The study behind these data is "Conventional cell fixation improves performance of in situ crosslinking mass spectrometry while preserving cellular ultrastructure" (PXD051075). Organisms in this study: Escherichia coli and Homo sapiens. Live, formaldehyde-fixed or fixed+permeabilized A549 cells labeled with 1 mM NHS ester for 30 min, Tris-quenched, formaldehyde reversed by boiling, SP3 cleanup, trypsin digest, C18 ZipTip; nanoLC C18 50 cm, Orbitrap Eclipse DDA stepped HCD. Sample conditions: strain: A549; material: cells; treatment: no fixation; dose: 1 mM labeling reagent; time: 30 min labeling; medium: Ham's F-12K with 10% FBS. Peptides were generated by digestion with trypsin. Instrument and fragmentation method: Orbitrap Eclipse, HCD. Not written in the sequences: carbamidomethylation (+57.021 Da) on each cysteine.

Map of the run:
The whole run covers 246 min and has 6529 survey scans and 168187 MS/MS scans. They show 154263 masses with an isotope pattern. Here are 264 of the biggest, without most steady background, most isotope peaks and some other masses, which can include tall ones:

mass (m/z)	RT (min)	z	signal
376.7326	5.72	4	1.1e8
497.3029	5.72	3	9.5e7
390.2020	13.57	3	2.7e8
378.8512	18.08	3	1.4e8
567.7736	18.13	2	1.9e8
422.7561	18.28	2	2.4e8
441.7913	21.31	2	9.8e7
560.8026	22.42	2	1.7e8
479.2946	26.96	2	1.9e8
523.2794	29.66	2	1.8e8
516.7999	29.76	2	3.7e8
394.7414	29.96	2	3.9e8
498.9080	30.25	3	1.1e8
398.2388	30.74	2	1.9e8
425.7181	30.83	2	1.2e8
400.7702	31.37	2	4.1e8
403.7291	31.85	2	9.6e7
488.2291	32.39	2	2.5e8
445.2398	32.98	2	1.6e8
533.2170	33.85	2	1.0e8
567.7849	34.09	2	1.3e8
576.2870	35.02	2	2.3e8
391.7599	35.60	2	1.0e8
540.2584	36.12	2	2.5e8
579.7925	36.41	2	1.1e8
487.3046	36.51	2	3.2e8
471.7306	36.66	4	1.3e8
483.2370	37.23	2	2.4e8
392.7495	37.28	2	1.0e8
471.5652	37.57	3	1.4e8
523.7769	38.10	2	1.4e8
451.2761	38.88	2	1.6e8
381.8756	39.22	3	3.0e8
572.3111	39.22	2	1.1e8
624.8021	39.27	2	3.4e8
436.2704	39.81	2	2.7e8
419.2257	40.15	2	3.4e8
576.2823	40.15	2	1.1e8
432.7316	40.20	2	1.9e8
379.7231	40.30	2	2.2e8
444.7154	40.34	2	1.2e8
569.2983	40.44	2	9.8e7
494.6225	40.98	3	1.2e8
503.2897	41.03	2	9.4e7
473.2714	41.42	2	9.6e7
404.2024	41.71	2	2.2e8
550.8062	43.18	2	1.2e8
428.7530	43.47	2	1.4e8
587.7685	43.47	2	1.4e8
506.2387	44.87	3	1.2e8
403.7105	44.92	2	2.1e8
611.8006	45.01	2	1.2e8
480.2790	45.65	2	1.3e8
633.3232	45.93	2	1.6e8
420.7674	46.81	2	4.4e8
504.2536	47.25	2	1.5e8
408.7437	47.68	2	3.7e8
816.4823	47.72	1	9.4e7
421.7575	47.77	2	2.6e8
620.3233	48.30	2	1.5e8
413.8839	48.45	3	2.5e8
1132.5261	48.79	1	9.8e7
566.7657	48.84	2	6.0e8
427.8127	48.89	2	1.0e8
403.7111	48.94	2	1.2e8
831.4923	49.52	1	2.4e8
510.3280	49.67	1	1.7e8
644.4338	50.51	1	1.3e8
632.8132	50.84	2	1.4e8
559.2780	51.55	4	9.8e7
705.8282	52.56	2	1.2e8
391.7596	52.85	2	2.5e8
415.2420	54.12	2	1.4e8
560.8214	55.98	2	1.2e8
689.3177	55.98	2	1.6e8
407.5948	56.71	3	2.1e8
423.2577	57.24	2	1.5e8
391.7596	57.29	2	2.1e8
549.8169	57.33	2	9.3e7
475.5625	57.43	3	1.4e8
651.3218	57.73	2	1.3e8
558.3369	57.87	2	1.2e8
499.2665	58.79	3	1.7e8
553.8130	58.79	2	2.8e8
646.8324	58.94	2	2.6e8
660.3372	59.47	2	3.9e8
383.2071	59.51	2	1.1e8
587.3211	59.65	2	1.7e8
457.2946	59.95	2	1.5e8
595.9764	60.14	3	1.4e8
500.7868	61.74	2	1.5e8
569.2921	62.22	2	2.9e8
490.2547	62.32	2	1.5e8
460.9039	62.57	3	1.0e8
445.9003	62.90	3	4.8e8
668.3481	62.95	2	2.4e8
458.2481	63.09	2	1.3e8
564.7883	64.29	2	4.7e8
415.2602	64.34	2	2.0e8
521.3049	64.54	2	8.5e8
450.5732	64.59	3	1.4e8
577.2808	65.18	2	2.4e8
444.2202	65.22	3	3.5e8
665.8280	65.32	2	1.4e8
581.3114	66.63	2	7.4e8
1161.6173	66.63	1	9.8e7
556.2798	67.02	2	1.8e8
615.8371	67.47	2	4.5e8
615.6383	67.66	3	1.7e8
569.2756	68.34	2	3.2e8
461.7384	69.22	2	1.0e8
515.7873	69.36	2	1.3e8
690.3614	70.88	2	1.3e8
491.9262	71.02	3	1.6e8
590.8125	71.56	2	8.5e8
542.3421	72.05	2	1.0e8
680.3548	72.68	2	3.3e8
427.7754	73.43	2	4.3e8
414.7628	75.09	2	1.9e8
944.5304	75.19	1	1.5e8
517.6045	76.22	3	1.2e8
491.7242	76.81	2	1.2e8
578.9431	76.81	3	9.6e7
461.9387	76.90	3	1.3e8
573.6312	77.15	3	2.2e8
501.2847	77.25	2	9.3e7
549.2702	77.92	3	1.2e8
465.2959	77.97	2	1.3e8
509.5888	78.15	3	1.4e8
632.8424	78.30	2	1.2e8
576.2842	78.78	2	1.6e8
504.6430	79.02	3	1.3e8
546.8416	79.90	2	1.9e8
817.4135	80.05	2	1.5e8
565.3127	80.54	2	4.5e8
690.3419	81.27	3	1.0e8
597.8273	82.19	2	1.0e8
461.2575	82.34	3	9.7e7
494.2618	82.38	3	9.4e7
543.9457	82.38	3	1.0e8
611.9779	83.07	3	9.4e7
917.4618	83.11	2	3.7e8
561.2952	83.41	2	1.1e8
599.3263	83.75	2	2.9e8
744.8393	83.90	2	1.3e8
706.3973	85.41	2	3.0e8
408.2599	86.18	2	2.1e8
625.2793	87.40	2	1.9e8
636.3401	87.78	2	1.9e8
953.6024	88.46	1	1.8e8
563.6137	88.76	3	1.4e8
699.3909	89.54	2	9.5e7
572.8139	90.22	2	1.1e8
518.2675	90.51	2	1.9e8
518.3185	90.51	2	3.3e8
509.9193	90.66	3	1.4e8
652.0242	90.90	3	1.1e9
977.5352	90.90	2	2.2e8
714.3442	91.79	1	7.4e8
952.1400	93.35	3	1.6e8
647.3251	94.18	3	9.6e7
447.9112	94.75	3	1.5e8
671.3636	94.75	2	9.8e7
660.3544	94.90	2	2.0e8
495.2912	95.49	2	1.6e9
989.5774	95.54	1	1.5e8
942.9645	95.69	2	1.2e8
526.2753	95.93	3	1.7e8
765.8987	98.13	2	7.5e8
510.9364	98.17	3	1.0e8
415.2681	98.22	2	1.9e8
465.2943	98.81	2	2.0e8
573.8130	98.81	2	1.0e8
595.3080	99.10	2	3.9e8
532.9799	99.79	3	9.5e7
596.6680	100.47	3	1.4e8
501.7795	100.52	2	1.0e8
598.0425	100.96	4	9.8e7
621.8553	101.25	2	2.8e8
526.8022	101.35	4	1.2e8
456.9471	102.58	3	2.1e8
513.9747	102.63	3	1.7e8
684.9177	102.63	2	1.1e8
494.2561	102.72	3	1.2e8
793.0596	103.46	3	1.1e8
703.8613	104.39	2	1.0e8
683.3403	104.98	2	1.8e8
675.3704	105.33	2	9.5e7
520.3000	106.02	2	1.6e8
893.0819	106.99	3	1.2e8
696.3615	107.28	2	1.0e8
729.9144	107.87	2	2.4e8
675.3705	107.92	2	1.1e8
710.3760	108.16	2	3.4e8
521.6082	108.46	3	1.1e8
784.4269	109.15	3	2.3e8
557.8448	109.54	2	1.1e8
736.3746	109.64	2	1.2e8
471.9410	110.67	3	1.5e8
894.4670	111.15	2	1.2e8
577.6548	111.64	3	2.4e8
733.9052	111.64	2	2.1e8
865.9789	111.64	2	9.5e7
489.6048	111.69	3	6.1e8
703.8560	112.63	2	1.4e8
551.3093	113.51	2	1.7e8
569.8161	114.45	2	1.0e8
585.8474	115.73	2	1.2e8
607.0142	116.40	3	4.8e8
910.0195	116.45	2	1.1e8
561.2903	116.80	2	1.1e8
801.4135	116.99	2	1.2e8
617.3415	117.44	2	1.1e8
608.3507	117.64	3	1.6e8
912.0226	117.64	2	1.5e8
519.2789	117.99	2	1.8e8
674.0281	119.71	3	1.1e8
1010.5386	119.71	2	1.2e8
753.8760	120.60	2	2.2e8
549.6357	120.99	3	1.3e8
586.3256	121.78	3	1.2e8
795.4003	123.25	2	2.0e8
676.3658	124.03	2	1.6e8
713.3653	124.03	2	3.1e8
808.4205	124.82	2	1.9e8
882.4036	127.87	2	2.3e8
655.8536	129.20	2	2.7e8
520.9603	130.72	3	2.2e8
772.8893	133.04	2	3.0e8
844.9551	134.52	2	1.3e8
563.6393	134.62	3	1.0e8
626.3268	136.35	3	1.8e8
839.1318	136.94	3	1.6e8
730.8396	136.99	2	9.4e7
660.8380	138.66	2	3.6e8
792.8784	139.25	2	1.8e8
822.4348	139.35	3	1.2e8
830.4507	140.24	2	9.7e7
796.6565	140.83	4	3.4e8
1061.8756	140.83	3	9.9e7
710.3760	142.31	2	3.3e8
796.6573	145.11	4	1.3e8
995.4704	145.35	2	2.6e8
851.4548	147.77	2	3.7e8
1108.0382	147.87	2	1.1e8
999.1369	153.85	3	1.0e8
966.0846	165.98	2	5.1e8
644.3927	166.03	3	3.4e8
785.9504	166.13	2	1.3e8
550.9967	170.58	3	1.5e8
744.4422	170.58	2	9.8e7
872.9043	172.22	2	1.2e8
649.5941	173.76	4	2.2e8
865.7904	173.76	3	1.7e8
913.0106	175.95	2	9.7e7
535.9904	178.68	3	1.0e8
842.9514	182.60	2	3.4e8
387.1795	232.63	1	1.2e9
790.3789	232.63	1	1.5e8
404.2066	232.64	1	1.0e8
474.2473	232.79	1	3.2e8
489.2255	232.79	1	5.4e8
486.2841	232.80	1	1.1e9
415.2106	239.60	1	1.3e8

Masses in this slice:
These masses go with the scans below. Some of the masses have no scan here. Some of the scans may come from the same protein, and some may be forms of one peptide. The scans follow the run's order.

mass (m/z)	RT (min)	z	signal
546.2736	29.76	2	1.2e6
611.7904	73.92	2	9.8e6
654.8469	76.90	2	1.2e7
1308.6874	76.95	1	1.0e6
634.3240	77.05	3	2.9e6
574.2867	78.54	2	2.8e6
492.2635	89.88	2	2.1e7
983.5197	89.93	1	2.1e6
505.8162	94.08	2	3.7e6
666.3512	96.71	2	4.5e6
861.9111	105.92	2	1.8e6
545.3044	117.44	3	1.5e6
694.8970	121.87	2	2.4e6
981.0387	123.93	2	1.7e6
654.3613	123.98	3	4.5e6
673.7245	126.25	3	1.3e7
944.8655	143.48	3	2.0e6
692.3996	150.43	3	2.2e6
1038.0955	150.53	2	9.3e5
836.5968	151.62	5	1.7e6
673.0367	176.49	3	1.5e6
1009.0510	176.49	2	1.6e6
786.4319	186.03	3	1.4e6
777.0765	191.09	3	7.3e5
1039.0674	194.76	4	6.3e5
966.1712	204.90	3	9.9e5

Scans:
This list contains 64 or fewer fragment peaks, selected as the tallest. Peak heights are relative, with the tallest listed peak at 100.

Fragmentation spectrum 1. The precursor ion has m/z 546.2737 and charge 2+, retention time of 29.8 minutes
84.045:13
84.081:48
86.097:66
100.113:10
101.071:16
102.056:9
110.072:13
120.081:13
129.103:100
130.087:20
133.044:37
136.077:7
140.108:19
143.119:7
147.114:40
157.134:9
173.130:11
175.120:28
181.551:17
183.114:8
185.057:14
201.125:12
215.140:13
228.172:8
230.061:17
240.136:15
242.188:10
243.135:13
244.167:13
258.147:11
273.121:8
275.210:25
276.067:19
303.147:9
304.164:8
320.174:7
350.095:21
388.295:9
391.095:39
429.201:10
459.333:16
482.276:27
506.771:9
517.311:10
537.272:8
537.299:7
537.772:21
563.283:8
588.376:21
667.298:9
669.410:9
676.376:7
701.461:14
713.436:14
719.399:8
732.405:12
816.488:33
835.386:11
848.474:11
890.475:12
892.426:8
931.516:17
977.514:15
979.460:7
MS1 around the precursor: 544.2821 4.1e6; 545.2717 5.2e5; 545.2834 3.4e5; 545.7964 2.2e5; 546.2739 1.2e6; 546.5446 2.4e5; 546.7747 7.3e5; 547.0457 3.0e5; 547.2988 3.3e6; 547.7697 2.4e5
Identified fragments: y1 +K = 147.114, y2 +K = 275.210, y3 +L = 388.295, y4 +A = 459.333, y5 +E = 588.376, y6 +L = 701.461, y7 +D = 816.488, y8 +D = 931.516, b2 +CD = 276.067, b3 +D = 391.095, y1-H2O = 129.103, y1-NH3 = 130.087, a1 = 133.044, prec-H2O^2+ = 537.272, int DLEA = 429.201, imm. E-H2O = 84.045, imm. K-NH3 = 84.081, imm. L/I = 86.097, imm. E = 102.056
Sequence: CDDLEALKK (prob. 99%)

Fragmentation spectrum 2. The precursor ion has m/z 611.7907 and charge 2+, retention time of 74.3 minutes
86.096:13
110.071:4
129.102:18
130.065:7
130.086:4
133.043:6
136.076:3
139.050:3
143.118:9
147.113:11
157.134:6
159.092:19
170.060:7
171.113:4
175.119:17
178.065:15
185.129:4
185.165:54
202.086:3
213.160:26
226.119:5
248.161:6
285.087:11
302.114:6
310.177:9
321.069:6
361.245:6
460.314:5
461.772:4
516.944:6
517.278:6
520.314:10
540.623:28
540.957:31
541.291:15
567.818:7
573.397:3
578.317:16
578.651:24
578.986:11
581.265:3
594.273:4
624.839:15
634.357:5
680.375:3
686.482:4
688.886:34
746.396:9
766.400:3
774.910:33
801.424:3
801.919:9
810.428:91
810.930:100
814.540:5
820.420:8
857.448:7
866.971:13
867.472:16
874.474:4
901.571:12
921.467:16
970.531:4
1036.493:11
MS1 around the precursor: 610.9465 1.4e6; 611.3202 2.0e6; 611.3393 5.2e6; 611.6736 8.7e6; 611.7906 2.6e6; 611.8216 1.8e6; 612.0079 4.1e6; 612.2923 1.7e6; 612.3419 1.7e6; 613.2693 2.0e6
Identified fragments: y1 +K = 147.113, y2 +Y = 310.177, y4 +PI = 520.314, y5 +N = 634.357, y7 +GE = 820.420, y8 +T = 921.467, y9 +D = 1036.493, b2 +WD = 302.114, y1-H2O = 129.102, y1-NH3 = 130.086, imm. L/I = 86.096, imm. Y = 136.076, imm. W = 159.092
Sequence: WDTGENPIYK (prob. 90%)
Looks chimeric with: CCSGAIIVLTK (2+), giving y2 = 248.161, b2 = 321.069, y3 = 361.245, y4 = 460.314, y5 = 573.397, y6 = 686.482, y8 = 814.540, y9 = 901.571

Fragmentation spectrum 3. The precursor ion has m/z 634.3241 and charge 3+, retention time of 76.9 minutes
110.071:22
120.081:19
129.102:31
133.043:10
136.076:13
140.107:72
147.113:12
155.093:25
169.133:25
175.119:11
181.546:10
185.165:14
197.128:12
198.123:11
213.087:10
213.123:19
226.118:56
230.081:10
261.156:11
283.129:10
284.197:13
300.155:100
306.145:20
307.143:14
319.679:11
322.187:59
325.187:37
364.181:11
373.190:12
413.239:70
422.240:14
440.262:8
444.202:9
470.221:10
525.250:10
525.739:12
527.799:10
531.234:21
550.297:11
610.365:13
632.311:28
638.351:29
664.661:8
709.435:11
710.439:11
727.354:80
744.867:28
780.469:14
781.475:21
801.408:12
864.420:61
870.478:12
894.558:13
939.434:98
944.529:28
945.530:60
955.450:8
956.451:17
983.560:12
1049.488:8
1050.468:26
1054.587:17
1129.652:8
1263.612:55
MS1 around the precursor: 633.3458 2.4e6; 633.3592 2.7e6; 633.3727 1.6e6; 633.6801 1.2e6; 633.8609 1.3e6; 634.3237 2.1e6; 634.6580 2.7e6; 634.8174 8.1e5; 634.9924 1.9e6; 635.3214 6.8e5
Identified fragments: y1 +K = 147.113, y2 +C = 307.143, y3 +H = 444.202, y4 +S = 531.234, y6 +PV = 727.354, y6^2+ = 364.181, y8 +PD = 939.434, y8^2+ = 470.221, y11 +PVQ = 1263.612, y11^2+ = 632.311, y13^2+ +PQ = 744.867, y14^2+ +L = 801.408, b2 +DK[Propionyl] = 300.155, b3 +L = 413.239, b5 +PQ = 638.351, b5^2+ = 319.679, y1-H2O = 129.102, y9-H2O = 1049.488, y9-NH3 = 1050.468, y9-H2O^2+ = 525.250, y9-NH3^2+ = 525.739, b2-NH3 = 283.129, int PV-CO = 169.133, int PV = 197.128, int PQ-CO = 198.123, int PD = 213.087, int PQ = 226.118, int QPV = 325.187, int PQPV = 422.240, int PQPVQ = 550.297, imm. H = 110.071, imm. C(cam) = 133.043
Sequence: DK[Propionyl]LPQPVQPDPVSHCK (prob. 90%)

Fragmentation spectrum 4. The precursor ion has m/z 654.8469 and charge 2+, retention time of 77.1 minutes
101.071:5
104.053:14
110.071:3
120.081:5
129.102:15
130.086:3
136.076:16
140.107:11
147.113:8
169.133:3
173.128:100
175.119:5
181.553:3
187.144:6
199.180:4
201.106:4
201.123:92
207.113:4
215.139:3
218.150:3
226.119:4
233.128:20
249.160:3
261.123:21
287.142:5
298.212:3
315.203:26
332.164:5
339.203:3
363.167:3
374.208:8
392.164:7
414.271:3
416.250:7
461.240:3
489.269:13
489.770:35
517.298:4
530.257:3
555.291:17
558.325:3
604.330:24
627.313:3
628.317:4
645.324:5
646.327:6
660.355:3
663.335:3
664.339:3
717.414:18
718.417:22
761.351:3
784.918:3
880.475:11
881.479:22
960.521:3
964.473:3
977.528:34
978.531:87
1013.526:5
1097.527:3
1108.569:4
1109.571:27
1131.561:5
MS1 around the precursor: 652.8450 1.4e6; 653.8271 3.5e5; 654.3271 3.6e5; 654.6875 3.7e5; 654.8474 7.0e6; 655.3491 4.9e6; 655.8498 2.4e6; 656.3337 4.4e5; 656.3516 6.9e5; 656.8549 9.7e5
Identified fragments: y1 +K = 147.113, y2 +A = 218.150, y3 +P = 315.203, y4 +T = 416.250, y5 +T = 517.298, y6 +S = 604.330, y7 +I = 717.414, y8 +Y = 880.475, y9 +P = 977.528, y9^2+ = 489.269, y10 +M = 1108.569, b2 +TV = 201.123, b3 +M = 332.164, y1-H2O = 129.102, y1-NH3 = 130.086, a2 = 173.128, prec-NH3^2+ = 646.327, int PY-CO = 233.128, int PY = 261.123, int PYI = 374.208, int MPY = 392.164, int PYIS = 461.240, int PYISTT = 663.335, imm. M = 104.053, imm. Y = 136.076
Sequence: TVMPYISTTPAK (prob. 99%)

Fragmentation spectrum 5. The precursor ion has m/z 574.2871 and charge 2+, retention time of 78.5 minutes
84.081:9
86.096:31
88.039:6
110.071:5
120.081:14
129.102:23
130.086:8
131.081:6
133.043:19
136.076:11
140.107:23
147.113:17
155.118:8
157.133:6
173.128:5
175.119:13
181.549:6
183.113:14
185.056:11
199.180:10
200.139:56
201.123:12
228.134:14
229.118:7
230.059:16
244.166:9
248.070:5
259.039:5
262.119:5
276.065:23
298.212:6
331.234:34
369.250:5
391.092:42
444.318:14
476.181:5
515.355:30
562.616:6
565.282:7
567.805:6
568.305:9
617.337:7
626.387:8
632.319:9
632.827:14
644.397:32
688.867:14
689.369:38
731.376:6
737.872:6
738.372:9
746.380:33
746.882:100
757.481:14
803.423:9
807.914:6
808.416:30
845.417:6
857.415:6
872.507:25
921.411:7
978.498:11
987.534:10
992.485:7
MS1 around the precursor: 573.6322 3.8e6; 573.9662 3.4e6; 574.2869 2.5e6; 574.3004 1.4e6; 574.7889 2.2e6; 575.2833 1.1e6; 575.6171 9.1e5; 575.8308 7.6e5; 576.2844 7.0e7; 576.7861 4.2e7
Against scan 1, the neutral mass is about 56.03 Da heavier. The peaks in common include that scan's b2, b3 and y1. Moved by the same mass: that scan's y2 to 331.234, y3 to 444.318, y4 to 515.355, y5 to 644.397, y6 to 757.481.
Identified fragments: y1 +K = 147.113, y2 +K[Propionyl] = 331.234, y3 +L = 444.318, y4 +A = 515.355, y5 +E = 644.397, y6 +L = 757.481, y7 +D = 872.507, y8 +D = 987.534, b2 +CD = 276.065, b3 +D = 391.092, y1-H2O = 129.102, y1-NH3 = 130.086, y5-H2O = 626.387, a1 = 133.043, a2 = 248.070, prec-H2O^2+ = 565.282, int ALK[Propionyl] = 369.250, imm. K-NH3 = 84.081, imm. L/I = 86.096, imm. D = 88.039
Sequence: CDDLEALK[Propionyl]K (prob. 90%)

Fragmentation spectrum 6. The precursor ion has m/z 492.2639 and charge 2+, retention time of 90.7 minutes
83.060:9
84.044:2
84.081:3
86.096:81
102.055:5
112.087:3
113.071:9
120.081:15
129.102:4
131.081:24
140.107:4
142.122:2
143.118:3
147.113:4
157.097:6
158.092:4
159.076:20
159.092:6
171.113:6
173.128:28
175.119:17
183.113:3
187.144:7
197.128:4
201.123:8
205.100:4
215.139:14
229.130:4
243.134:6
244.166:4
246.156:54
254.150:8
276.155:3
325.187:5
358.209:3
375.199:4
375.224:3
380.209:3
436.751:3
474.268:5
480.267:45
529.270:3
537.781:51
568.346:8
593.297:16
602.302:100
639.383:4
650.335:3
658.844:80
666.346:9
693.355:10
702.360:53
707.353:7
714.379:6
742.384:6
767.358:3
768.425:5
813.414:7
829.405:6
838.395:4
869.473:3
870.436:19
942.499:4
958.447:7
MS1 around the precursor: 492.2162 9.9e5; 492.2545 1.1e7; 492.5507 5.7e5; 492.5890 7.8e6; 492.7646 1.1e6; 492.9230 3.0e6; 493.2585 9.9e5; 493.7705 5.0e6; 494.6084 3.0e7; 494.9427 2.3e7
Identified fragments: y1 +K = 147.113, y2 +E = 276.155, y3 +V = 375.224, y6 +GSF = 666.346, y7 +F = 813.414, y8 +G = 870.436, b2 +IG = 171.113, b4 +FG = 375.199, y1-H2O = 129.102, a2 = 143.118, imm. E-H2O = 84.044, imm. K-NH3 = 84.081, imm. L/I = 86.096, imm. E = 102.055, imm. F = 120.081
Sequence: IGFGSFVEK (prob. 98%)

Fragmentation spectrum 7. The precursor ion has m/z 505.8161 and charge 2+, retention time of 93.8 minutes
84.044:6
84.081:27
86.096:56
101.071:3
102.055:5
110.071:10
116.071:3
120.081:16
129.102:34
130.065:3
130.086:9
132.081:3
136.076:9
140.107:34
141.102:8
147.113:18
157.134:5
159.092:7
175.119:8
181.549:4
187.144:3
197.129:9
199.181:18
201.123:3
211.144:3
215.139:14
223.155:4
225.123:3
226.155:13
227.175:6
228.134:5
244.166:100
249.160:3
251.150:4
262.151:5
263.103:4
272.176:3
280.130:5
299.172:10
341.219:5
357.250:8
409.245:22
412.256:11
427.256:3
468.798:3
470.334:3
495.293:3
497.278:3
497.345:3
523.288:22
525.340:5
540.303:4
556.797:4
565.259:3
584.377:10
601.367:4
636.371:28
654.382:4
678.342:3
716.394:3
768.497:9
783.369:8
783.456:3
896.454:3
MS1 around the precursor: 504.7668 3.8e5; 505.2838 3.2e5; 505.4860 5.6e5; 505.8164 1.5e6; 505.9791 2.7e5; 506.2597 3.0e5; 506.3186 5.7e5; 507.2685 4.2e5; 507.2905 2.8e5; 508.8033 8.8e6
Identified fragments: y1 +K = 147.113, y2 +P = 244.166, y3 +I = 357.250, y4 +L = 470.334, y5 +N = 584.377, y6 +K[Propionyl] = 768.497, b3 +ELK[Propionyl] = 427.256, b5 +NL = 654.382, y1-H2O = 129.102, y1-NH3 = 130.086, y2-H2O = 226.155, b2-H2O = 225.123, b3-H2O = 409.245, b4-H2O = 523.288, b5-H2O = 636.371, a1 = 102.055, a2 = 215.139, int LI-CO = 199.181, int IP = 211.144, int LI = 227.175, int NL = 228.134, int K[Propionyl]N = 299.172, int NLI = 341.219, int LK[Propionyl]N = 412.256, int LK[Propionyl]NL = 525.340, imm. E-H2O = 84.044, imm. K-NH3 = 84.081, imm. L/I = 86.096
Sequence: ELK[Propionyl]NLIPK (prob. 90%)

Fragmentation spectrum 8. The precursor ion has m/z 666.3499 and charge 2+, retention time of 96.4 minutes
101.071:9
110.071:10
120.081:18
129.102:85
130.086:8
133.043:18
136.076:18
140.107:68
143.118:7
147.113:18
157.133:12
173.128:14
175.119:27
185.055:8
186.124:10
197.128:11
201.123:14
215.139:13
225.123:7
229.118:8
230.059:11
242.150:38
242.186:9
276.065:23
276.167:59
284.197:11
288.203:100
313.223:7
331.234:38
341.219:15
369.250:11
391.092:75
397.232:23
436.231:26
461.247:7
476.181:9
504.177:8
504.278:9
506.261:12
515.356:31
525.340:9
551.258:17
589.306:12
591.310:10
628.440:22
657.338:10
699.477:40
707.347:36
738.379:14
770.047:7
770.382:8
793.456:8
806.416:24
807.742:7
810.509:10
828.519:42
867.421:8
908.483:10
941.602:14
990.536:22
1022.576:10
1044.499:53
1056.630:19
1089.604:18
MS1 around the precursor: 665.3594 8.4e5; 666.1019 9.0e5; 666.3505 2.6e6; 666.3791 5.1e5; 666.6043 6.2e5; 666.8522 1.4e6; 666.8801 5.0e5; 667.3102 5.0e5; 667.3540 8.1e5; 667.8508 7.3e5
Against scan 5, the neutral mass is about 184.13 Da heavier. Recurring here: that scan's b2, b3, y1 and y2. Moved by the same mass: scan 5's y3 to 628.440 (y4 here), y4 to 699.477 (y5 here), y5 to 828.519 (y6 here), y6 to 941.602 (y7 here), y7 to 1056.630 (y8 here).
Identified fragments: y1 +K = 147.113, y2 +K[Propionyl] = 331.234, y3 +K[Propionyl] = 515.356, y4 +L = 628.440, y5 +A = 699.477, y6 +E = 828.519, y7 +L = 941.602, y8 +D = 1056.630, b2 +CD = 276.065, b3 +D = 391.092, b4 +L = 504.177, y1-H2O = 129.102, y1-NH3 = 130.086, y2-H2O = 313.223, y6-H2O = 810.509, a1 = 133.043, a4 = 476.181, prec-H2O^2+ = 657.338, int ALK[Propionyl] = 369.250
Sequence: CDDLEALK[Propionyl]K[Propionyl]K (prob. 90%)

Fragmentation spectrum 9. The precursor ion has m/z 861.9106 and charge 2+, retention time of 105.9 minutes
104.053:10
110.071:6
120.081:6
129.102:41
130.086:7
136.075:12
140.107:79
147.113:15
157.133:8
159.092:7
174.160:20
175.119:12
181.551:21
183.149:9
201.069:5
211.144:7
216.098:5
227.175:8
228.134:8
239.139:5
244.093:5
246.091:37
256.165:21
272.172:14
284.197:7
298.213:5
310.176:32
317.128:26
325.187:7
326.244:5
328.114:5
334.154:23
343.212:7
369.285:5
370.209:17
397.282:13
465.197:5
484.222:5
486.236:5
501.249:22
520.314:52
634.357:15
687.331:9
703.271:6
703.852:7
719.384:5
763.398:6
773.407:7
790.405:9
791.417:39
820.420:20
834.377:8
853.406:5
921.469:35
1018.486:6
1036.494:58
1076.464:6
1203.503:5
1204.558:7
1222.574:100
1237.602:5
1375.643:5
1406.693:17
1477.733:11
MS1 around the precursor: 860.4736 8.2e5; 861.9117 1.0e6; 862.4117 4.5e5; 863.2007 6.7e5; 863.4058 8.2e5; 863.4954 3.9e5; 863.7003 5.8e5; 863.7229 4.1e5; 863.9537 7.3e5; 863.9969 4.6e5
Relative to scan 2, the neutral mass is about 500.24 Da heavier. Recurring here: scan 2's y1, y2, y4, y5, y7, y8 and y9.
Identified fragments: y1 +K = 147.113, y2 +Y = 310.176, y4 +PI = 520.314, y5 +N = 634.357, y6 +E = 763.398, y7 +G = 820.420, y8 +T = 921.469, y9 +D = 1036.494, y10 +W = 1222.574, y11 +K[Propionyl] = 1406.693, y11^2+ = 703.852, y12 +A = 1477.733, b2 +MN = 246.091, b3 +A = 317.128, b4 +K[Propionyl] = 501.249, b5 +W = 687.331, b10 = 1203.503, y1-H2O = 129.102, y1-NH3 = 130.086, y9-H2O = 1018.486, y10-H2O = 1204.558, b4-NH3 = 484.222, prec-NH3^2+ = 853.406, int PI-CO = 183.149, int PI = 211.144, int EN-CO = 216.098, int EN = 244.093, int AK[Propionyl] = 256.165, int NPI = 325.187, int NAK[Propionyl] = 370.209, int K[Propionyl]WD = 486.236, imm. M = 104.053, imm. Y = 136.075, imm. W = 159.092
Sequence: MNAK[Propionyl]WDTGENPIYK (prob. 90%)

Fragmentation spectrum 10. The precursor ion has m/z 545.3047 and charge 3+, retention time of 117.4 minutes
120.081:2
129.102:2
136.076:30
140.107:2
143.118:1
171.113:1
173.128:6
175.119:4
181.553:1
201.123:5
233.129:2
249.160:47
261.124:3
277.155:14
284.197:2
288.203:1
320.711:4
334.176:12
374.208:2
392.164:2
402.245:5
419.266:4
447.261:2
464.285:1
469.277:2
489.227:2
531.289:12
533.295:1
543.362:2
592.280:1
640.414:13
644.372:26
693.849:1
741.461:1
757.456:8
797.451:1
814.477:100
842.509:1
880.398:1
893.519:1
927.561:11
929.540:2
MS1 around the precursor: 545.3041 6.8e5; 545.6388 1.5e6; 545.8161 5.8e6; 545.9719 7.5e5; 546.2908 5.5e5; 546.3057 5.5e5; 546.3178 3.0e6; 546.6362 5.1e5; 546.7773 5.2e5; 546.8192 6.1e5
Compared with scan 4, this peptide measures about 325.21 Da heavier. Recurring here: scan 4's b2. Moved by the same mass: that scan's y2 to 543.362 (y4 here), y3 to 640.414 (y5 here), y4 to 741.461 (y6 here), y5 to 842.509 (y7 here), y6 to 929.540 (y8 here).
Identified fragments: y1 +R = 175.119, y2 +L = 288.203, y4 +AK[Propionyl] = 543.362, y5 +P = 640.414, y5^2+ = 320.711, y6 +T = 741.461, y7 +T = 842.509, y8 +S = 929.540, b2 +TV = 201.123, b5 +MPY = 592.280, a2 = 173.128, int PYI = 374.208, int MPY = 392.164, imm. Y = 136.076
Sequence: TVMPYISTTPAK[Propionyl]LR (prob. 75%) or another sequence or form (prob. 25%)

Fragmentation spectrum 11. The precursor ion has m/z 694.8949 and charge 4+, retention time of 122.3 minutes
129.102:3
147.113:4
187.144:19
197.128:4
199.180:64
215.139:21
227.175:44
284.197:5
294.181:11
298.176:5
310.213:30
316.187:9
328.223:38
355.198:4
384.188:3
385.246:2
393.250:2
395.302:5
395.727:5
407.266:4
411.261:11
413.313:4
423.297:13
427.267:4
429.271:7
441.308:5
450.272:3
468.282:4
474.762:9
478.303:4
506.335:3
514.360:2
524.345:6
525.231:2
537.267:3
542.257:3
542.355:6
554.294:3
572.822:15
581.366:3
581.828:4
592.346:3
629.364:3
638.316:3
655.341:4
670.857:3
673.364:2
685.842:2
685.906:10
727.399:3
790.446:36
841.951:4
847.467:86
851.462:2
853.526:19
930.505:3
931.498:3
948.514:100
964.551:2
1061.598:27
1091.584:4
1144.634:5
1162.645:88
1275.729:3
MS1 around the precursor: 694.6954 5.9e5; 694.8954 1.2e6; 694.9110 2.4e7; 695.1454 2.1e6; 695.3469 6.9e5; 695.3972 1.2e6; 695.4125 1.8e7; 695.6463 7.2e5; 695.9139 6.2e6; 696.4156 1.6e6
Identified fragments: y7 = 853.526, y7^2+ = 427.267, b12^2+ = 670.857, b13^2+ +I = 727.399, b15^2+ +TQ = 841.951, y8-NH3 = 964.551
Sequence: SK[Propionyl]GTAEKLKPEDITQIQPQQLVLR (prob. 20%) or SKGTAEKLK[Propionyl]PEDITQIQPQQLVLR (prob. 5%) or SKGTAEK[Propionyl]LKPEDITQIQPQQLVLR (prob. 5%) or another sequence or form (prob. 70%)
The peaks do not settle the modification site.

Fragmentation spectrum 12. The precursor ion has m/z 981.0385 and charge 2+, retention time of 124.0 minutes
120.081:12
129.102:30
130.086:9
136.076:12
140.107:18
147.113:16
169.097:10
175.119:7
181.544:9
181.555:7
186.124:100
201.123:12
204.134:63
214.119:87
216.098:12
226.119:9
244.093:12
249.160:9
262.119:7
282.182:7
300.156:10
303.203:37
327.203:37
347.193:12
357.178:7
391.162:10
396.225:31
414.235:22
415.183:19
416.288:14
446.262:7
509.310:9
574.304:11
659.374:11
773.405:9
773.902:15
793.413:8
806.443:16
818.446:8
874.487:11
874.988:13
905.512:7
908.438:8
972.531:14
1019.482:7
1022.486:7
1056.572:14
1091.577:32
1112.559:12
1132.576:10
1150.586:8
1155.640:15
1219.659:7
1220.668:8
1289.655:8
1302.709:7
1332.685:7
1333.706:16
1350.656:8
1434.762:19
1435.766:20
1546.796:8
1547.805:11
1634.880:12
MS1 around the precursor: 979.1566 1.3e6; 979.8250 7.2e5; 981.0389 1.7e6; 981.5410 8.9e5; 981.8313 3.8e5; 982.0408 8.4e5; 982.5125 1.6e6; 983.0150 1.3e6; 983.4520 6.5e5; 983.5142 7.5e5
Identified fragments: y1 +K = 147.113, y2 +G = 204.134, y3 +V = 303.203, y4 +L = 416.288, y6 +NE = 659.374, y7 +F = 806.443, y8 +V = 905.512, y10 +GE = 1091.577, y12 +NK = 1333.706, y13 +T = 1434.762, y15 +SL = 1634.880, y16^2+ +L = 874.487, b2 +NV = 214.119, b3 +L = 327.203, b4 +S = 414.235, b10 = 1056.572, b11 +V = 1155.640, b12 +F = 1302.709, b14^2+ +NE = 773.405, y1-H2O = 129.102, y1-NH3 = 130.086, b4-H2O = 396.225, b5-H2O = 509.310, a2 = 186.124, prec-NH3^2+ = 972.531, int LS = 201.123, int TN = 216.098, int NE = 244.093, int FN = 262.119, int NEL = 357.178, int FNE = 391.162, imm. F = 120.081, b14^2+ iso1 = 773.902, y16^2+ iso1 = 874.988, y13 iso1 = 1435.766
Sequence: NVLSLTNKGEVFNELVGK (prob. 99%)

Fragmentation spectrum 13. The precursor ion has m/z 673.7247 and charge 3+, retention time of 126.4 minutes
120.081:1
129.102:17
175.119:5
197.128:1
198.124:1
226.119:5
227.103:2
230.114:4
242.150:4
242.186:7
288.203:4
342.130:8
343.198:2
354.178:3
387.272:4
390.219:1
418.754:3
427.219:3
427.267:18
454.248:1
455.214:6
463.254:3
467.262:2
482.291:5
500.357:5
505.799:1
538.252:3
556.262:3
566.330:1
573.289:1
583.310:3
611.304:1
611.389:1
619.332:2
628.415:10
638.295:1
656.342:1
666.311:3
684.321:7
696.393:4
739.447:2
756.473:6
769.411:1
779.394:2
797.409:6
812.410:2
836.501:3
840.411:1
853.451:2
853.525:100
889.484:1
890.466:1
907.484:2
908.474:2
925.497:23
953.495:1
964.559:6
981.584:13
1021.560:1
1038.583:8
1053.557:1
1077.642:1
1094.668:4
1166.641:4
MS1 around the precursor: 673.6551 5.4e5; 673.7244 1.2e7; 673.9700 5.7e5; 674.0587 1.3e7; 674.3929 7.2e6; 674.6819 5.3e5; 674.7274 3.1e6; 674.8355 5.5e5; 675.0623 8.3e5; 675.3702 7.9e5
Identified fragments: y1 +R = 175.119, y2 +L = 288.203, y3 +V = 387.272, y4 +L = 500.357, y5 +Q = 628.415, y6 +Q = 756.473, y7 +P = 853.525, y7^2+ = 427.267, y8 +Q = 981.584, y9 +I = 1094.668, b2 +LK = 242.186, b5 +PED = 583.310, b6 +I = 696.393, b8 +TQ = 925.497, b8^2+ = 463.254, b9 +I = 1038.583, b10 +Q = 1166.641, y5-NH3 = 611.389, y6-NH3 = 739.447, y7-NH3 = 836.501, y7-NH3^2+ = 418.754, y8-NH3 = 964.559, y9-NH3 = 1077.642, b7-H2O^2+ = 390.219, b8-H2O = 907.484, b8-NH3 = 908.474, b8-H2O^2+ = 454.248, b9-NH3 = 1021.560, int QP-CO = 198.124, int QP = 226.119, int PE = 227.103, int TQ = 230.114, int QI = 242.150, int PED = 342.130, int ITQ = 343.198, int QPQ = 354.178, int PEDI = 455.214, int QIQP = 467.262, int PEDIT = 556.262, int PQQLV = 566.330, int PEDITQ = 684.321
Sequence: LKPEDITQIQPQQLVLR (prob. 98%)

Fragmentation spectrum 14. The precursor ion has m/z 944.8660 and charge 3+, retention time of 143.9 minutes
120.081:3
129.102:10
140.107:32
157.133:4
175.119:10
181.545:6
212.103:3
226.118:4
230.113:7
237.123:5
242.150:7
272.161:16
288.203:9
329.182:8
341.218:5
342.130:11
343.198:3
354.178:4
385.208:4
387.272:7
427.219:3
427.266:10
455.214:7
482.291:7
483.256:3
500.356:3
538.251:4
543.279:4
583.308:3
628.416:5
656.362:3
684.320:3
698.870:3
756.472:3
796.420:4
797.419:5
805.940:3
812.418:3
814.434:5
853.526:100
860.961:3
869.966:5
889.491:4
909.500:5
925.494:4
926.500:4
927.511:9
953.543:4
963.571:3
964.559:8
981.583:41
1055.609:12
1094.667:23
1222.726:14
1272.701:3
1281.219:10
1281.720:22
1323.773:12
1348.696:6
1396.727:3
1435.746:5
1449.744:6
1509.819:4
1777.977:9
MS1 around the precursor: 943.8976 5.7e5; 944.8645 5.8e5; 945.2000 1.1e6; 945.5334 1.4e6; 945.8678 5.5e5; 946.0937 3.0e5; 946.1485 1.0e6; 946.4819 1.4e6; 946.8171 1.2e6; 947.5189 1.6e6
Against scan 13, the neutral mass is about 813.42 Da heavier. The peaks in common include that scan's y3, y4, y5, y6, y7, y7^2+, y8 and y9. Shifted by that mass, divided by the ion's charge: that scan's b2 to 1055.609 (b9 here), b5 to 1396.727 (b12 here), b6 to 1509.819 (b13 here), b8^2+ to 869.966 (b15^2+ here).
Identified fragments: y1 +R = 175.119, y2 +L = 288.203, y3 +V = 387.272, y4 +L = 500.356, y5 +Q = 628.416, y6 +Q = 756.472, y7 +P = 853.526, y7^2+ = 427.266, y8 +Q = 981.583, y9 +I = 1094.667, y10 +Q = 1222.726, y11 +T = 1323.773, y15 = 1777.977, y15^2+ = 889.491, y16^2+ +K = 953.543, y22^2+ = 1281.219, b2 +SK[Propionyl] = 272.161, b3 +G = 329.182, b7 = 814.434, b8 +L = 927.511, b9 +K = 1055.609, b12 +PED = 1396.727, b12^2+ = 698.870, b13 +I = 1509.819, b14^2+ +T = 805.940, b15^2+ +Q = 869.966, b16^2+ +I = 926.500, y8-NH3 = 964.559, y22-NH3^2+ = 1272.701, b5-H2O = 483.256, b7-H2O = 796.420, b8-H2O = 909.500, b15-H2O^2+ = 860.961, int TQ-H2O = 212.103, int QP = 226.118, int TQ = 230.113, int K[Propionyl]G = 242.150, int QLV = 341.218, int PED = 342.130, int K[Propionyl]GT = 343.198, int QPQ = 354.178, int AEK[Propionyl] = 385.208, int PEDI = 455.214, int PEDITQ = 684.320, y22^2+ iso1 = 1281.720
Sequence: SK[Propionyl]GTAEK[Propionyl]LKPEDITQIQPQQLVLR (prob. 90%)

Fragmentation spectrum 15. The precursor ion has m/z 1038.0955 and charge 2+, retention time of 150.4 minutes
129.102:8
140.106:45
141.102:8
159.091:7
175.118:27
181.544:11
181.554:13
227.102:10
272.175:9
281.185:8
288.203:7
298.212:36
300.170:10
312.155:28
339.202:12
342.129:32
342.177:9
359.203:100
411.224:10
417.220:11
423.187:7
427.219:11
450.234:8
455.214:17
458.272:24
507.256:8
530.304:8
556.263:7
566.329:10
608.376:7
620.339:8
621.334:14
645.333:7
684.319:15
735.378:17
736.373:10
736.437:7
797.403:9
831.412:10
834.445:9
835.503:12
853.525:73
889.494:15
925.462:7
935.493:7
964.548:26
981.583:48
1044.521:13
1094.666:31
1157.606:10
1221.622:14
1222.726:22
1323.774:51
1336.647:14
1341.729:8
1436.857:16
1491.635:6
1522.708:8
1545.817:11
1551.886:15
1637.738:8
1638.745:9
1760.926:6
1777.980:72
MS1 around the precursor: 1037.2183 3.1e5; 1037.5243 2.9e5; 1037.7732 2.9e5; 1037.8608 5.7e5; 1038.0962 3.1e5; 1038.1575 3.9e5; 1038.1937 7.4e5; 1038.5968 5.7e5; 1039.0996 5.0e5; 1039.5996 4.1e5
Against scan 13, the neutral mass is about 56.02 Da heavier. Recurring here: scan 13's y1, y2, y7, y8 and y9. Shifted by that mass: scan 13's b2 to 298.212.
Identified fragments: y1 +R = 175.118, y2 +L = 288.203, y7 = 853.525, y8 +Q = 981.583, y9 +I = 1094.666, y10 +Q = 1222.726, y11 +T = 1323.774, y12 +I = 1436.857, y13 +D = 1551.886, y15 +PE = 1777.980, y15^2+ = 889.494, b2 +LK[Propionyl] = 298.212, y8-NH3 = 964.548, b2-NH3 = 281.185, int PE = 227.102, int IQP = 339.202, int PED = 342.129, int K[Propionyl]PE = 411.224, int PEDI = 455.214, int PEDIT = 556.263, int PQQLV = 566.329, int PEDITQ = 684.319
Sequence: LK[Propionyl]PEDITQIQPQQLVLR (prob. 90%)

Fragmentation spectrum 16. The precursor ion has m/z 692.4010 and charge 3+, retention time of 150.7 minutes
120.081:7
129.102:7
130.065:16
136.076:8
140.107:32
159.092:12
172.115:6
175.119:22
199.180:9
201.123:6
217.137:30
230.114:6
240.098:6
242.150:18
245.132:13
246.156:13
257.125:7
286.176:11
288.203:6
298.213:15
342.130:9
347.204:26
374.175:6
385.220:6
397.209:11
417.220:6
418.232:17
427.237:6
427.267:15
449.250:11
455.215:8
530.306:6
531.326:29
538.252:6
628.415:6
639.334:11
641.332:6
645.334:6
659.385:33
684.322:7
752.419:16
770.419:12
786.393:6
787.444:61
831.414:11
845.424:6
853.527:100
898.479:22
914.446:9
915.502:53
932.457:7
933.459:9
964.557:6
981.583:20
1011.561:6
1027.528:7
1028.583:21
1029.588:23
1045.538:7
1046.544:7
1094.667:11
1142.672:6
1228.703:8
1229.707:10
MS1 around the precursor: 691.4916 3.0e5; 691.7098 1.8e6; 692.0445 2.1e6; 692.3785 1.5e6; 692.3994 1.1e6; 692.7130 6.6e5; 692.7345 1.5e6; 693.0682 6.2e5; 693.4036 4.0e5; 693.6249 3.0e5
The same neutral mass as scan 15, at another charge and at about the same time. The peaks in common include that scan's b2, y1, y2, y7, y8 and y9.
Identified fragments: y1 +R = 175.119, y2 +L = 288.203, y5 +QLV = 628.415, y7 +PQ = 853.527, y7^2+ = 427.267, y8 +Q = 981.583, y9 +I = 1094.667, b2 +LK[Propionyl] = 298.213, b5 +PED = 639.334, b6 +I = 752.419, b7^2+ +T = 427.237, y8-NH3 = 964.557, b7-H2O^2+ = 418.232, int PED = 342.130, int PEDI = 455.215, int PEDITQ = 684.322
Sequence: LK[Propionyl]PEDITQIQPQQLVLR (prob. 90%)

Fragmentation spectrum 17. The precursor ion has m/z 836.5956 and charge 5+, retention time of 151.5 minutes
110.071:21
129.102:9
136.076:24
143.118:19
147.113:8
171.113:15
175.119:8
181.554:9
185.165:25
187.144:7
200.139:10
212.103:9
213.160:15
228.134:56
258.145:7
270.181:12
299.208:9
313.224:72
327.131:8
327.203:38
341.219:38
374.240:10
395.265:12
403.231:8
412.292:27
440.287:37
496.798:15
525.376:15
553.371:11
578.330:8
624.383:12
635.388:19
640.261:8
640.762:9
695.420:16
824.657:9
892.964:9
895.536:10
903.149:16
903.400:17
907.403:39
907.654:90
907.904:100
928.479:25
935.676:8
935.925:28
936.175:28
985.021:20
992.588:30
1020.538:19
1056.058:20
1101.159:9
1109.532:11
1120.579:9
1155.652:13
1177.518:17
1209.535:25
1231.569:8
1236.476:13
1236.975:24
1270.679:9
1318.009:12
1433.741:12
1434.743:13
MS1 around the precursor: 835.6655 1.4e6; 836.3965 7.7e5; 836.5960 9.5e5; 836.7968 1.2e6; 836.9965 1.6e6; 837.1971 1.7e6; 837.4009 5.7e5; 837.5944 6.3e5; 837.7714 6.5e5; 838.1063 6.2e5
Identified fragments: y1 +K = 147.113, y3 +VQ = 374.240, y5 +HL = 624.383, y6 +A = 695.420, y8 +SI = 895.536, y9 +P = 992.588, y9^2+ = 496.798, y10 +Y = 1155.652, y10^2+ = 578.330, y11 +D = 1270.679, y12 +Y = 1433.741, y20^2+ = 1231.569, y30^3+ = 1209.535, b2 +LG = 171.113, b3 +G = 228.134, b4 +I = 341.219, b5 +V = 440.287, b6 +L = 553.371, y1-H2O = 129.102, y2-NH3 = 258.145, a2 = 143.118, a3 = 200.139, a4 = 313.224, a5 = 412.292, a6 = 525.376, int GIV = 270.181, int PND = 327.131, int GGIV = 327.203, imm. H = 110.071, imm. Y = 136.076, y12 iso1 = 1434.743
Sequence: LGGIVLPNDGQCHLENN[Deamidated]MYTMSHYYDYPSIAHLVQK (prob. 35%) or LGGIVLPNDGQCHLENNMYTMSHYYDYPSIAHLVQK with an M+1 precursor (prob. 15%) or LGGIVLPNDGQCHLEN[Deamidated]NMYTMSHYYDYPSIAHLVQK (prob. 15%) or LGGIVLPN[Deamidated]DGQCHLENNMYTMSHYYDYPSIAHLVQK (prob. 15%) or another sequence or form (prob. 20%)

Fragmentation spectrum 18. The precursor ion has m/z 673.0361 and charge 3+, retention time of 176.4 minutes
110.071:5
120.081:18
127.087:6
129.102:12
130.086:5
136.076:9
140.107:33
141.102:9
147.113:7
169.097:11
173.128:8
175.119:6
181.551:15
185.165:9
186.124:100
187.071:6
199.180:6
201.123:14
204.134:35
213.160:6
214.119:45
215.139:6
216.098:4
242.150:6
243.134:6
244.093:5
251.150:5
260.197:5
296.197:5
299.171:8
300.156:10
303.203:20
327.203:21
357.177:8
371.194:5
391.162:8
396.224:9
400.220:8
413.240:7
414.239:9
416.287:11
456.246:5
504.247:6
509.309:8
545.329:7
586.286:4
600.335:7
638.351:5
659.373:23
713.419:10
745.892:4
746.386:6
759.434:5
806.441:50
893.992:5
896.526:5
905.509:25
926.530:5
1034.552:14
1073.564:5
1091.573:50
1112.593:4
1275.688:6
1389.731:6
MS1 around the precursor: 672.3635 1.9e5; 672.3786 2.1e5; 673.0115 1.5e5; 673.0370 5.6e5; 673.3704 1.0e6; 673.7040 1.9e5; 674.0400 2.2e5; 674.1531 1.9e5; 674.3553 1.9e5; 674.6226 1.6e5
Relative to scan 12, this peptide measures about 56.02 Da heavier. Recurring here: scan 12's y1, y2, y3, y4, y6, y7, y8 and y10. Moved by the same mass: scan 12's b10 to 1112.593, y12 to 1389.731.
Identified fragments: y1 +K = 147.113, y2 +G = 204.134, y3 +V = 303.203, y4 +L = 416.287, y5 +E = 545.329, y6 +N = 659.373, y7 +F = 806.441, y8 +V = 905.509, y9 +E = 1034.552, y10 +G = 1091.573, y11 +K[Propionyl] = 1275.688, y11^2+ = 638.351, y12 +N = 1389.731, y13^2+ +T = 745.892, b2 +NV = 214.119, b3 +L = 327.203, b4 +S = 414.239, b8 = 926.530, b10 +GE = 1112.593, y1-H2O = 129.102, y1-NH3 = 130.086, y10-H2O = 1073.564, b4-H2O = 396.224, b5-H2O = 509.309, a2 = 186.124, int LS-CO = 173.128, int VL-CO = 185.165, int GE = 187.071, int LS = 201.123, int VL = 213.160, int LT = 215.139, int TN = 216.098, int K[Propionyl]G = 242.150, int EL = 243.134, int NE = 244.093, int NK[Propionyl] = 299.171, int NEL = 357.177, int K[Propionyl]GE = 371.194, int FNE = 391.162, int TNK[Propionyl] = 400.220, int NELV = 456.246, int FNEL = 504.247, imm. F = 120.081
Sequence: NVLSLTNK[Propionyl]GEVFNELVGK (prob. 90%)

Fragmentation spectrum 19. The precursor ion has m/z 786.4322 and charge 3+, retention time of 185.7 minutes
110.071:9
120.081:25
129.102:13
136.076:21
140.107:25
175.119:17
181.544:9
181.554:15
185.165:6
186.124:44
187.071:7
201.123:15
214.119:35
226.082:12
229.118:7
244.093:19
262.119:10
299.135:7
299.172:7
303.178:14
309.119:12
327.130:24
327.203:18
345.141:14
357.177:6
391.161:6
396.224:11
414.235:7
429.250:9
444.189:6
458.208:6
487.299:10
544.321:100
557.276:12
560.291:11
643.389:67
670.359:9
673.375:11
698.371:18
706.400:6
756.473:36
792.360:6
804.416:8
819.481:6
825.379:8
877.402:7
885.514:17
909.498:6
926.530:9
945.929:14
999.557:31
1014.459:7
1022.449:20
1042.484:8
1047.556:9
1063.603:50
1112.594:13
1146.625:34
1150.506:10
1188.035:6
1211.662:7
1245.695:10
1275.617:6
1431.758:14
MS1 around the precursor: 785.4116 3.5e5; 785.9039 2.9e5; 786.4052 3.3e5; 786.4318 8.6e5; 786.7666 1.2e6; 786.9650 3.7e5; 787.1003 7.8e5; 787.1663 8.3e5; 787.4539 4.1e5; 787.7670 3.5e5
Compared with scan 18, the neutral mass is about 340.19 Da heavier. Recurring here: scan 18's b2, b3, b4, b8 and b10. Shifted by that mass: scan 18's y1 to 487.299 (y3 here), y2 to 544.321 (y4 here), y3 to 643.389 (y5 here), y4 to 756.473 (y6 here), y5 to 885.514 (y7 here).
Identified fragments: y1 +R = 175.119, y2 +Q = 303.178, y3 +K[Propionyl] = 487.299, y4 +G = 544.321, y5 +V = 643.389, y6 +L = 756.473, y7 +E = 885.514, y8 +N = 999.557, y9 +F = 1146.625, y10 +V = 1245.695, y12 +GE = 1431.758, b2 +NV = 214.119, b3 +L = 327.203, b4 +S = 414.235, b8 = 926.530, b10 +GE = 1112.594, b11 +V = 1211.662, b4-H2O = 396.224, b8-NH3 = 909.498, a2 = 186.124, int GE = 187.071, int LS = 201.123, int NE-H2O = 226.082, int EV = 229.118, int NE = 244.093, int FN = 262.119, int NK[Propionyl] = 299.172, int NEL = 357.177, int FNE = 391.161, imm. F = 120.081
Sequence: NVLSLTNK[Propionyl]GEVFNELVGK[Propionyl]QR (prob. 90%)

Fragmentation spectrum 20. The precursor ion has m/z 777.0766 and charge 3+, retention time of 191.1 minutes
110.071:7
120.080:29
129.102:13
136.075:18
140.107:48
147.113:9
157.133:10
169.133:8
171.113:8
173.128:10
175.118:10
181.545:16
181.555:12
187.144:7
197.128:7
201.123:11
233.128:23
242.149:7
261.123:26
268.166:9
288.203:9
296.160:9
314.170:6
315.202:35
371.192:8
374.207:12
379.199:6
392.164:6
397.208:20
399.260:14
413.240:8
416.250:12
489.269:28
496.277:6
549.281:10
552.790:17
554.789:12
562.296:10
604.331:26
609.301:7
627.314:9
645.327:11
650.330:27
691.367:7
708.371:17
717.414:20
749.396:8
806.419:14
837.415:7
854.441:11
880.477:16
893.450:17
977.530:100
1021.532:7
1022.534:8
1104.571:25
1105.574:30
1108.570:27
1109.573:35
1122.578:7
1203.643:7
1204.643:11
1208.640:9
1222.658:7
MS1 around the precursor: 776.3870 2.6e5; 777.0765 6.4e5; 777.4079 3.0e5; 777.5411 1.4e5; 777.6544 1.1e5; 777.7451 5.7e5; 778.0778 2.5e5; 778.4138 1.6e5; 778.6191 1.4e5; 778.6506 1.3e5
Against scan 4, this peptide measures about 1020.53 Da heavier. Shared peaks include that scan's y3, y4, y6, y7, y8, y9, y9^2+ and y10.
Identified fragments: y1 +K = 147.113, y3 +PA = 315.202, y4 +T = 416.250, y6 +ST = 604.331, y7 +I = 717.414, y8 +Y = 880.477, y9 +P = 977.530, y9^2+ = 489.269, y10 +M = 1108.570, y10^2+ = 554.789, b2 +IG = 171.113, b6 = 609.301, b7 +V = 708.371, b8 +E = 837.415, b9 +K[Propionyl] = 1021.532, b10 +T = 1122.578, y1-H2O = 129.102, y2-NH3 = 201.123, b10-H2O = 1104.571, b10-H2O^2+ = 552.790, b11-H2O = 1203.643, b15-H2O^2+ = 854.441, int PY-CO = 233.128, int PY = 261.123, int EK[Propionyl]-H2O = 296.160, int EK[Propionyl] = 314.170, int TTPA = 371.192, int PYI = 374.207, int MPY = 392.164, int VEK[Propionyl] = 413.240, imm. F = 120.080, imm. Y = 136.075, b9 iso1 = 1022.534, b10-H2O iso1 = 1105.574, y10 iso1 = 1109.573
Sequence: IGFGSFVEK[Propionyl]TVMPYISTTPAK (prob. 90%)

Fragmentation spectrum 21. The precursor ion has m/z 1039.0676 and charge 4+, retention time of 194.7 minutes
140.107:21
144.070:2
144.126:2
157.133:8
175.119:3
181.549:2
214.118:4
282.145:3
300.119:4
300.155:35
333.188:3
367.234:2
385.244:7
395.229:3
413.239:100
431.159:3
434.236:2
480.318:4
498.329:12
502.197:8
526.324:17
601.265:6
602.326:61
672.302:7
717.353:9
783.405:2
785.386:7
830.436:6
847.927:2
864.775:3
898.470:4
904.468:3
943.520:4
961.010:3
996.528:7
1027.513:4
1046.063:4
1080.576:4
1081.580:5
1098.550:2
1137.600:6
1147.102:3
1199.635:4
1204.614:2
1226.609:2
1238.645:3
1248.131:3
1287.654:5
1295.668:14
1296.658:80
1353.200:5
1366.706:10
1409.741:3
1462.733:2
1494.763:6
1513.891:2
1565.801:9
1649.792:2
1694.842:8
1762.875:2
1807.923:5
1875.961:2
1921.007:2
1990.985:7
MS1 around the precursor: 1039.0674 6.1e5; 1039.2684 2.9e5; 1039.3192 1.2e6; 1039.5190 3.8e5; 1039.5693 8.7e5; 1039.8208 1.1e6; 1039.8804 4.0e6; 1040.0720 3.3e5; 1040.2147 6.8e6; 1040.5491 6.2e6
Identified fragments: -
Sequence: no peptide assigned

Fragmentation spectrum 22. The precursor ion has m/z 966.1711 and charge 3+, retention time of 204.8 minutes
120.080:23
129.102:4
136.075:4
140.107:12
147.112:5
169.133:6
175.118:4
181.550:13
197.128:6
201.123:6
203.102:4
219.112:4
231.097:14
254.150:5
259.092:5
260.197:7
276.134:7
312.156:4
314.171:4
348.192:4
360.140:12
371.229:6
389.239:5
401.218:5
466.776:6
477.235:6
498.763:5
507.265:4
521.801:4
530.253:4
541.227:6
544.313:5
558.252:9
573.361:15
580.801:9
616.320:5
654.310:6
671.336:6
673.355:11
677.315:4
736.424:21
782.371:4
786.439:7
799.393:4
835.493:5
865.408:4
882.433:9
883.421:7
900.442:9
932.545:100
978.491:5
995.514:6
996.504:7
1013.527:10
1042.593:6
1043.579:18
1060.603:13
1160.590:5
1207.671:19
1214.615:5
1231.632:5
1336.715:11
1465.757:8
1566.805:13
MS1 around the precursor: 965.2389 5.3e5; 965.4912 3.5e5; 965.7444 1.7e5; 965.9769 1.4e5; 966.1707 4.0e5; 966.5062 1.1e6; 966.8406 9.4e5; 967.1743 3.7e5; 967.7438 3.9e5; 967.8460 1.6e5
Identified fragments: y1 +K = 147.112, y2 +L = 260.197, y3 +E = 389.239, y4 +K[Propionyl] = 573.361, y5 +Y = 736.424, y6 +V = 835.493, y7 +P = 932.545, y7^2+ = 466.776, y8 +Q = 1060.603, y9 +F = 1207.671, y10 +E = 1336.715, y11 +E = 1465.757, y12 +T = 1566.805, b2 +LS = 201.123, b5 +ENN = 558.252, b6 +I = 671.336, b7 +Q = 799.393, b8 +T = 900.442, b9 +I = 1013.527, b10 +F = 1160.590, b11 +A = 1231.632, y1-H2O = 129.102, y3-H2O = 371.229, y8-H2O = 1042.593, y8-NH3 = 1043.579, y8-H2O^2+ = 521.801, b3-H2O = 312.156, b5-NH3 = 541.227, b6-NH3 = 654.310, b7-NH3 = 782.371, b8-H2O = 882.433, b8-NH3 = 883.421, b9-H2O = 995.514, b9-NH3 = 996.504, b11-NH3 = 1214.615, a5 = 530.253, int PV-CO = 169.133, int PV = 197.128, int TE-CO = 203.102, int FA = 219.112, int TE = 231.097, int EE = 259.092, int FQ = 276.134, int K[Propionyl]E = 314.171, int YK[Propionyl] = 348.192, int TEE = 360.140, int YK[Propionyl]E = 477.235, int PVYK[Propionyl] = 544.313, int PVYK[Propionyl]E = 673.355, int PVYK[Propionyl]EL = 786.439, imm. F = 120.080, imm. Y = 136.075
Sequence: LSENNIQTIFAVTEEFQPVYK[Propionyl]ELK (prob. 90%)

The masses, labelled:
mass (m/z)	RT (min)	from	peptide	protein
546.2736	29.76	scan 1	CDDLEALKK	ITGB1
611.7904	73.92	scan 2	WDTGENPIYK	ITGB1
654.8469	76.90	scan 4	TVMPYISTTPAK	ITGB1
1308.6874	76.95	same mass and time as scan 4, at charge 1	TVMPYISTTPAK	ITGB1
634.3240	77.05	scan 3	DK[Propionyl]LPQPVQPDPVSHCK	ITGB1
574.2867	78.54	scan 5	CDDLEALK[Propionyl]K	ITGB1
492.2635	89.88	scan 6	IGFGSFVEK	ITGB1 (or a close relative)
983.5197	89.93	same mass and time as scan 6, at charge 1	IGFGSFVEK	ITGB1 (or a close relative)
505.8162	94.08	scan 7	ELK[Propionyl]NLIPK	ITGB1
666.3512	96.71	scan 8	CDDLEALK[Propionyl]K[Propionyl]K	ITGB1
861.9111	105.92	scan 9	MNAK[Propionyl]WDTGENPIYK	ITGB1
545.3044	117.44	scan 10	TVMPYISTTPAK[Propionyl]LR (uncertain)	ITGB1, if the peptide is right
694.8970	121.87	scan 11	SK[Propionyl]GTAEKLKPEDITQIQPQQLVLR (only a guess)	ITGB1, if the peptide is right
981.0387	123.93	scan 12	NVLSLTNKGEVFNELVGK	ITGB1
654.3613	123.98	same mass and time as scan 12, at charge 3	NVLSLTNKGEVFNELVGK	ITGB1
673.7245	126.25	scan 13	LKPEDITQIQPQQLVLR	ITGB1
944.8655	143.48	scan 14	SK[Propionyl]GTAEK[Propionyl]LKPEDITQIQPQQLVLR	ITGB1
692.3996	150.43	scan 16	LK[Propionyl]PEDITQIQPQQLVLR	ITGB1
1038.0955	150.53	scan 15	LK[Propionyl]PEDITQIQPQQLVLR	ITGB1
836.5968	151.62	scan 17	LGGIVLPNDGQCHLENN[Deamidated]MYTMSHYYDYPSIAHLVQK (only a guess)	ITGB1, if the peptide is right
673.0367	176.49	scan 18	NVLSLTNK[Propionyl]GEVFNELVGK	ITGB1
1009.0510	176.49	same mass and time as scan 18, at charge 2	NVLSLTNK[Propionyl]GEVFNELVGK	ITGB1
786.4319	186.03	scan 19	NVLSLTNK[Propionyl]GEVFNELVGK[Propionyl]QR	ITGB1
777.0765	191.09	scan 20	IGFGSFVEK[Propionyl]TVMPYISTTPAK	ITGB1
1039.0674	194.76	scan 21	no label	-
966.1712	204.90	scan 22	LSENNIQTIFAVTEEFQPVYK[Propionyl]ELK	ITGB1

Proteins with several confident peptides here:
- Scans 1, 2, 3, 4, 5, 6, 7, 8, 9, 12, 13, 14, 15, 16, 18, 19, 20 and 22: 14 peptides of Integrin beta-1 (ITGB1, P05556). These scans cover residues 64-73, 99-122, 182-202, 221-240, 326-354, 677-692 and 771-784 of its 798 residues. 1 of the peptides could also come from a close relative. Scans 10, 11 and 17 may belong here too.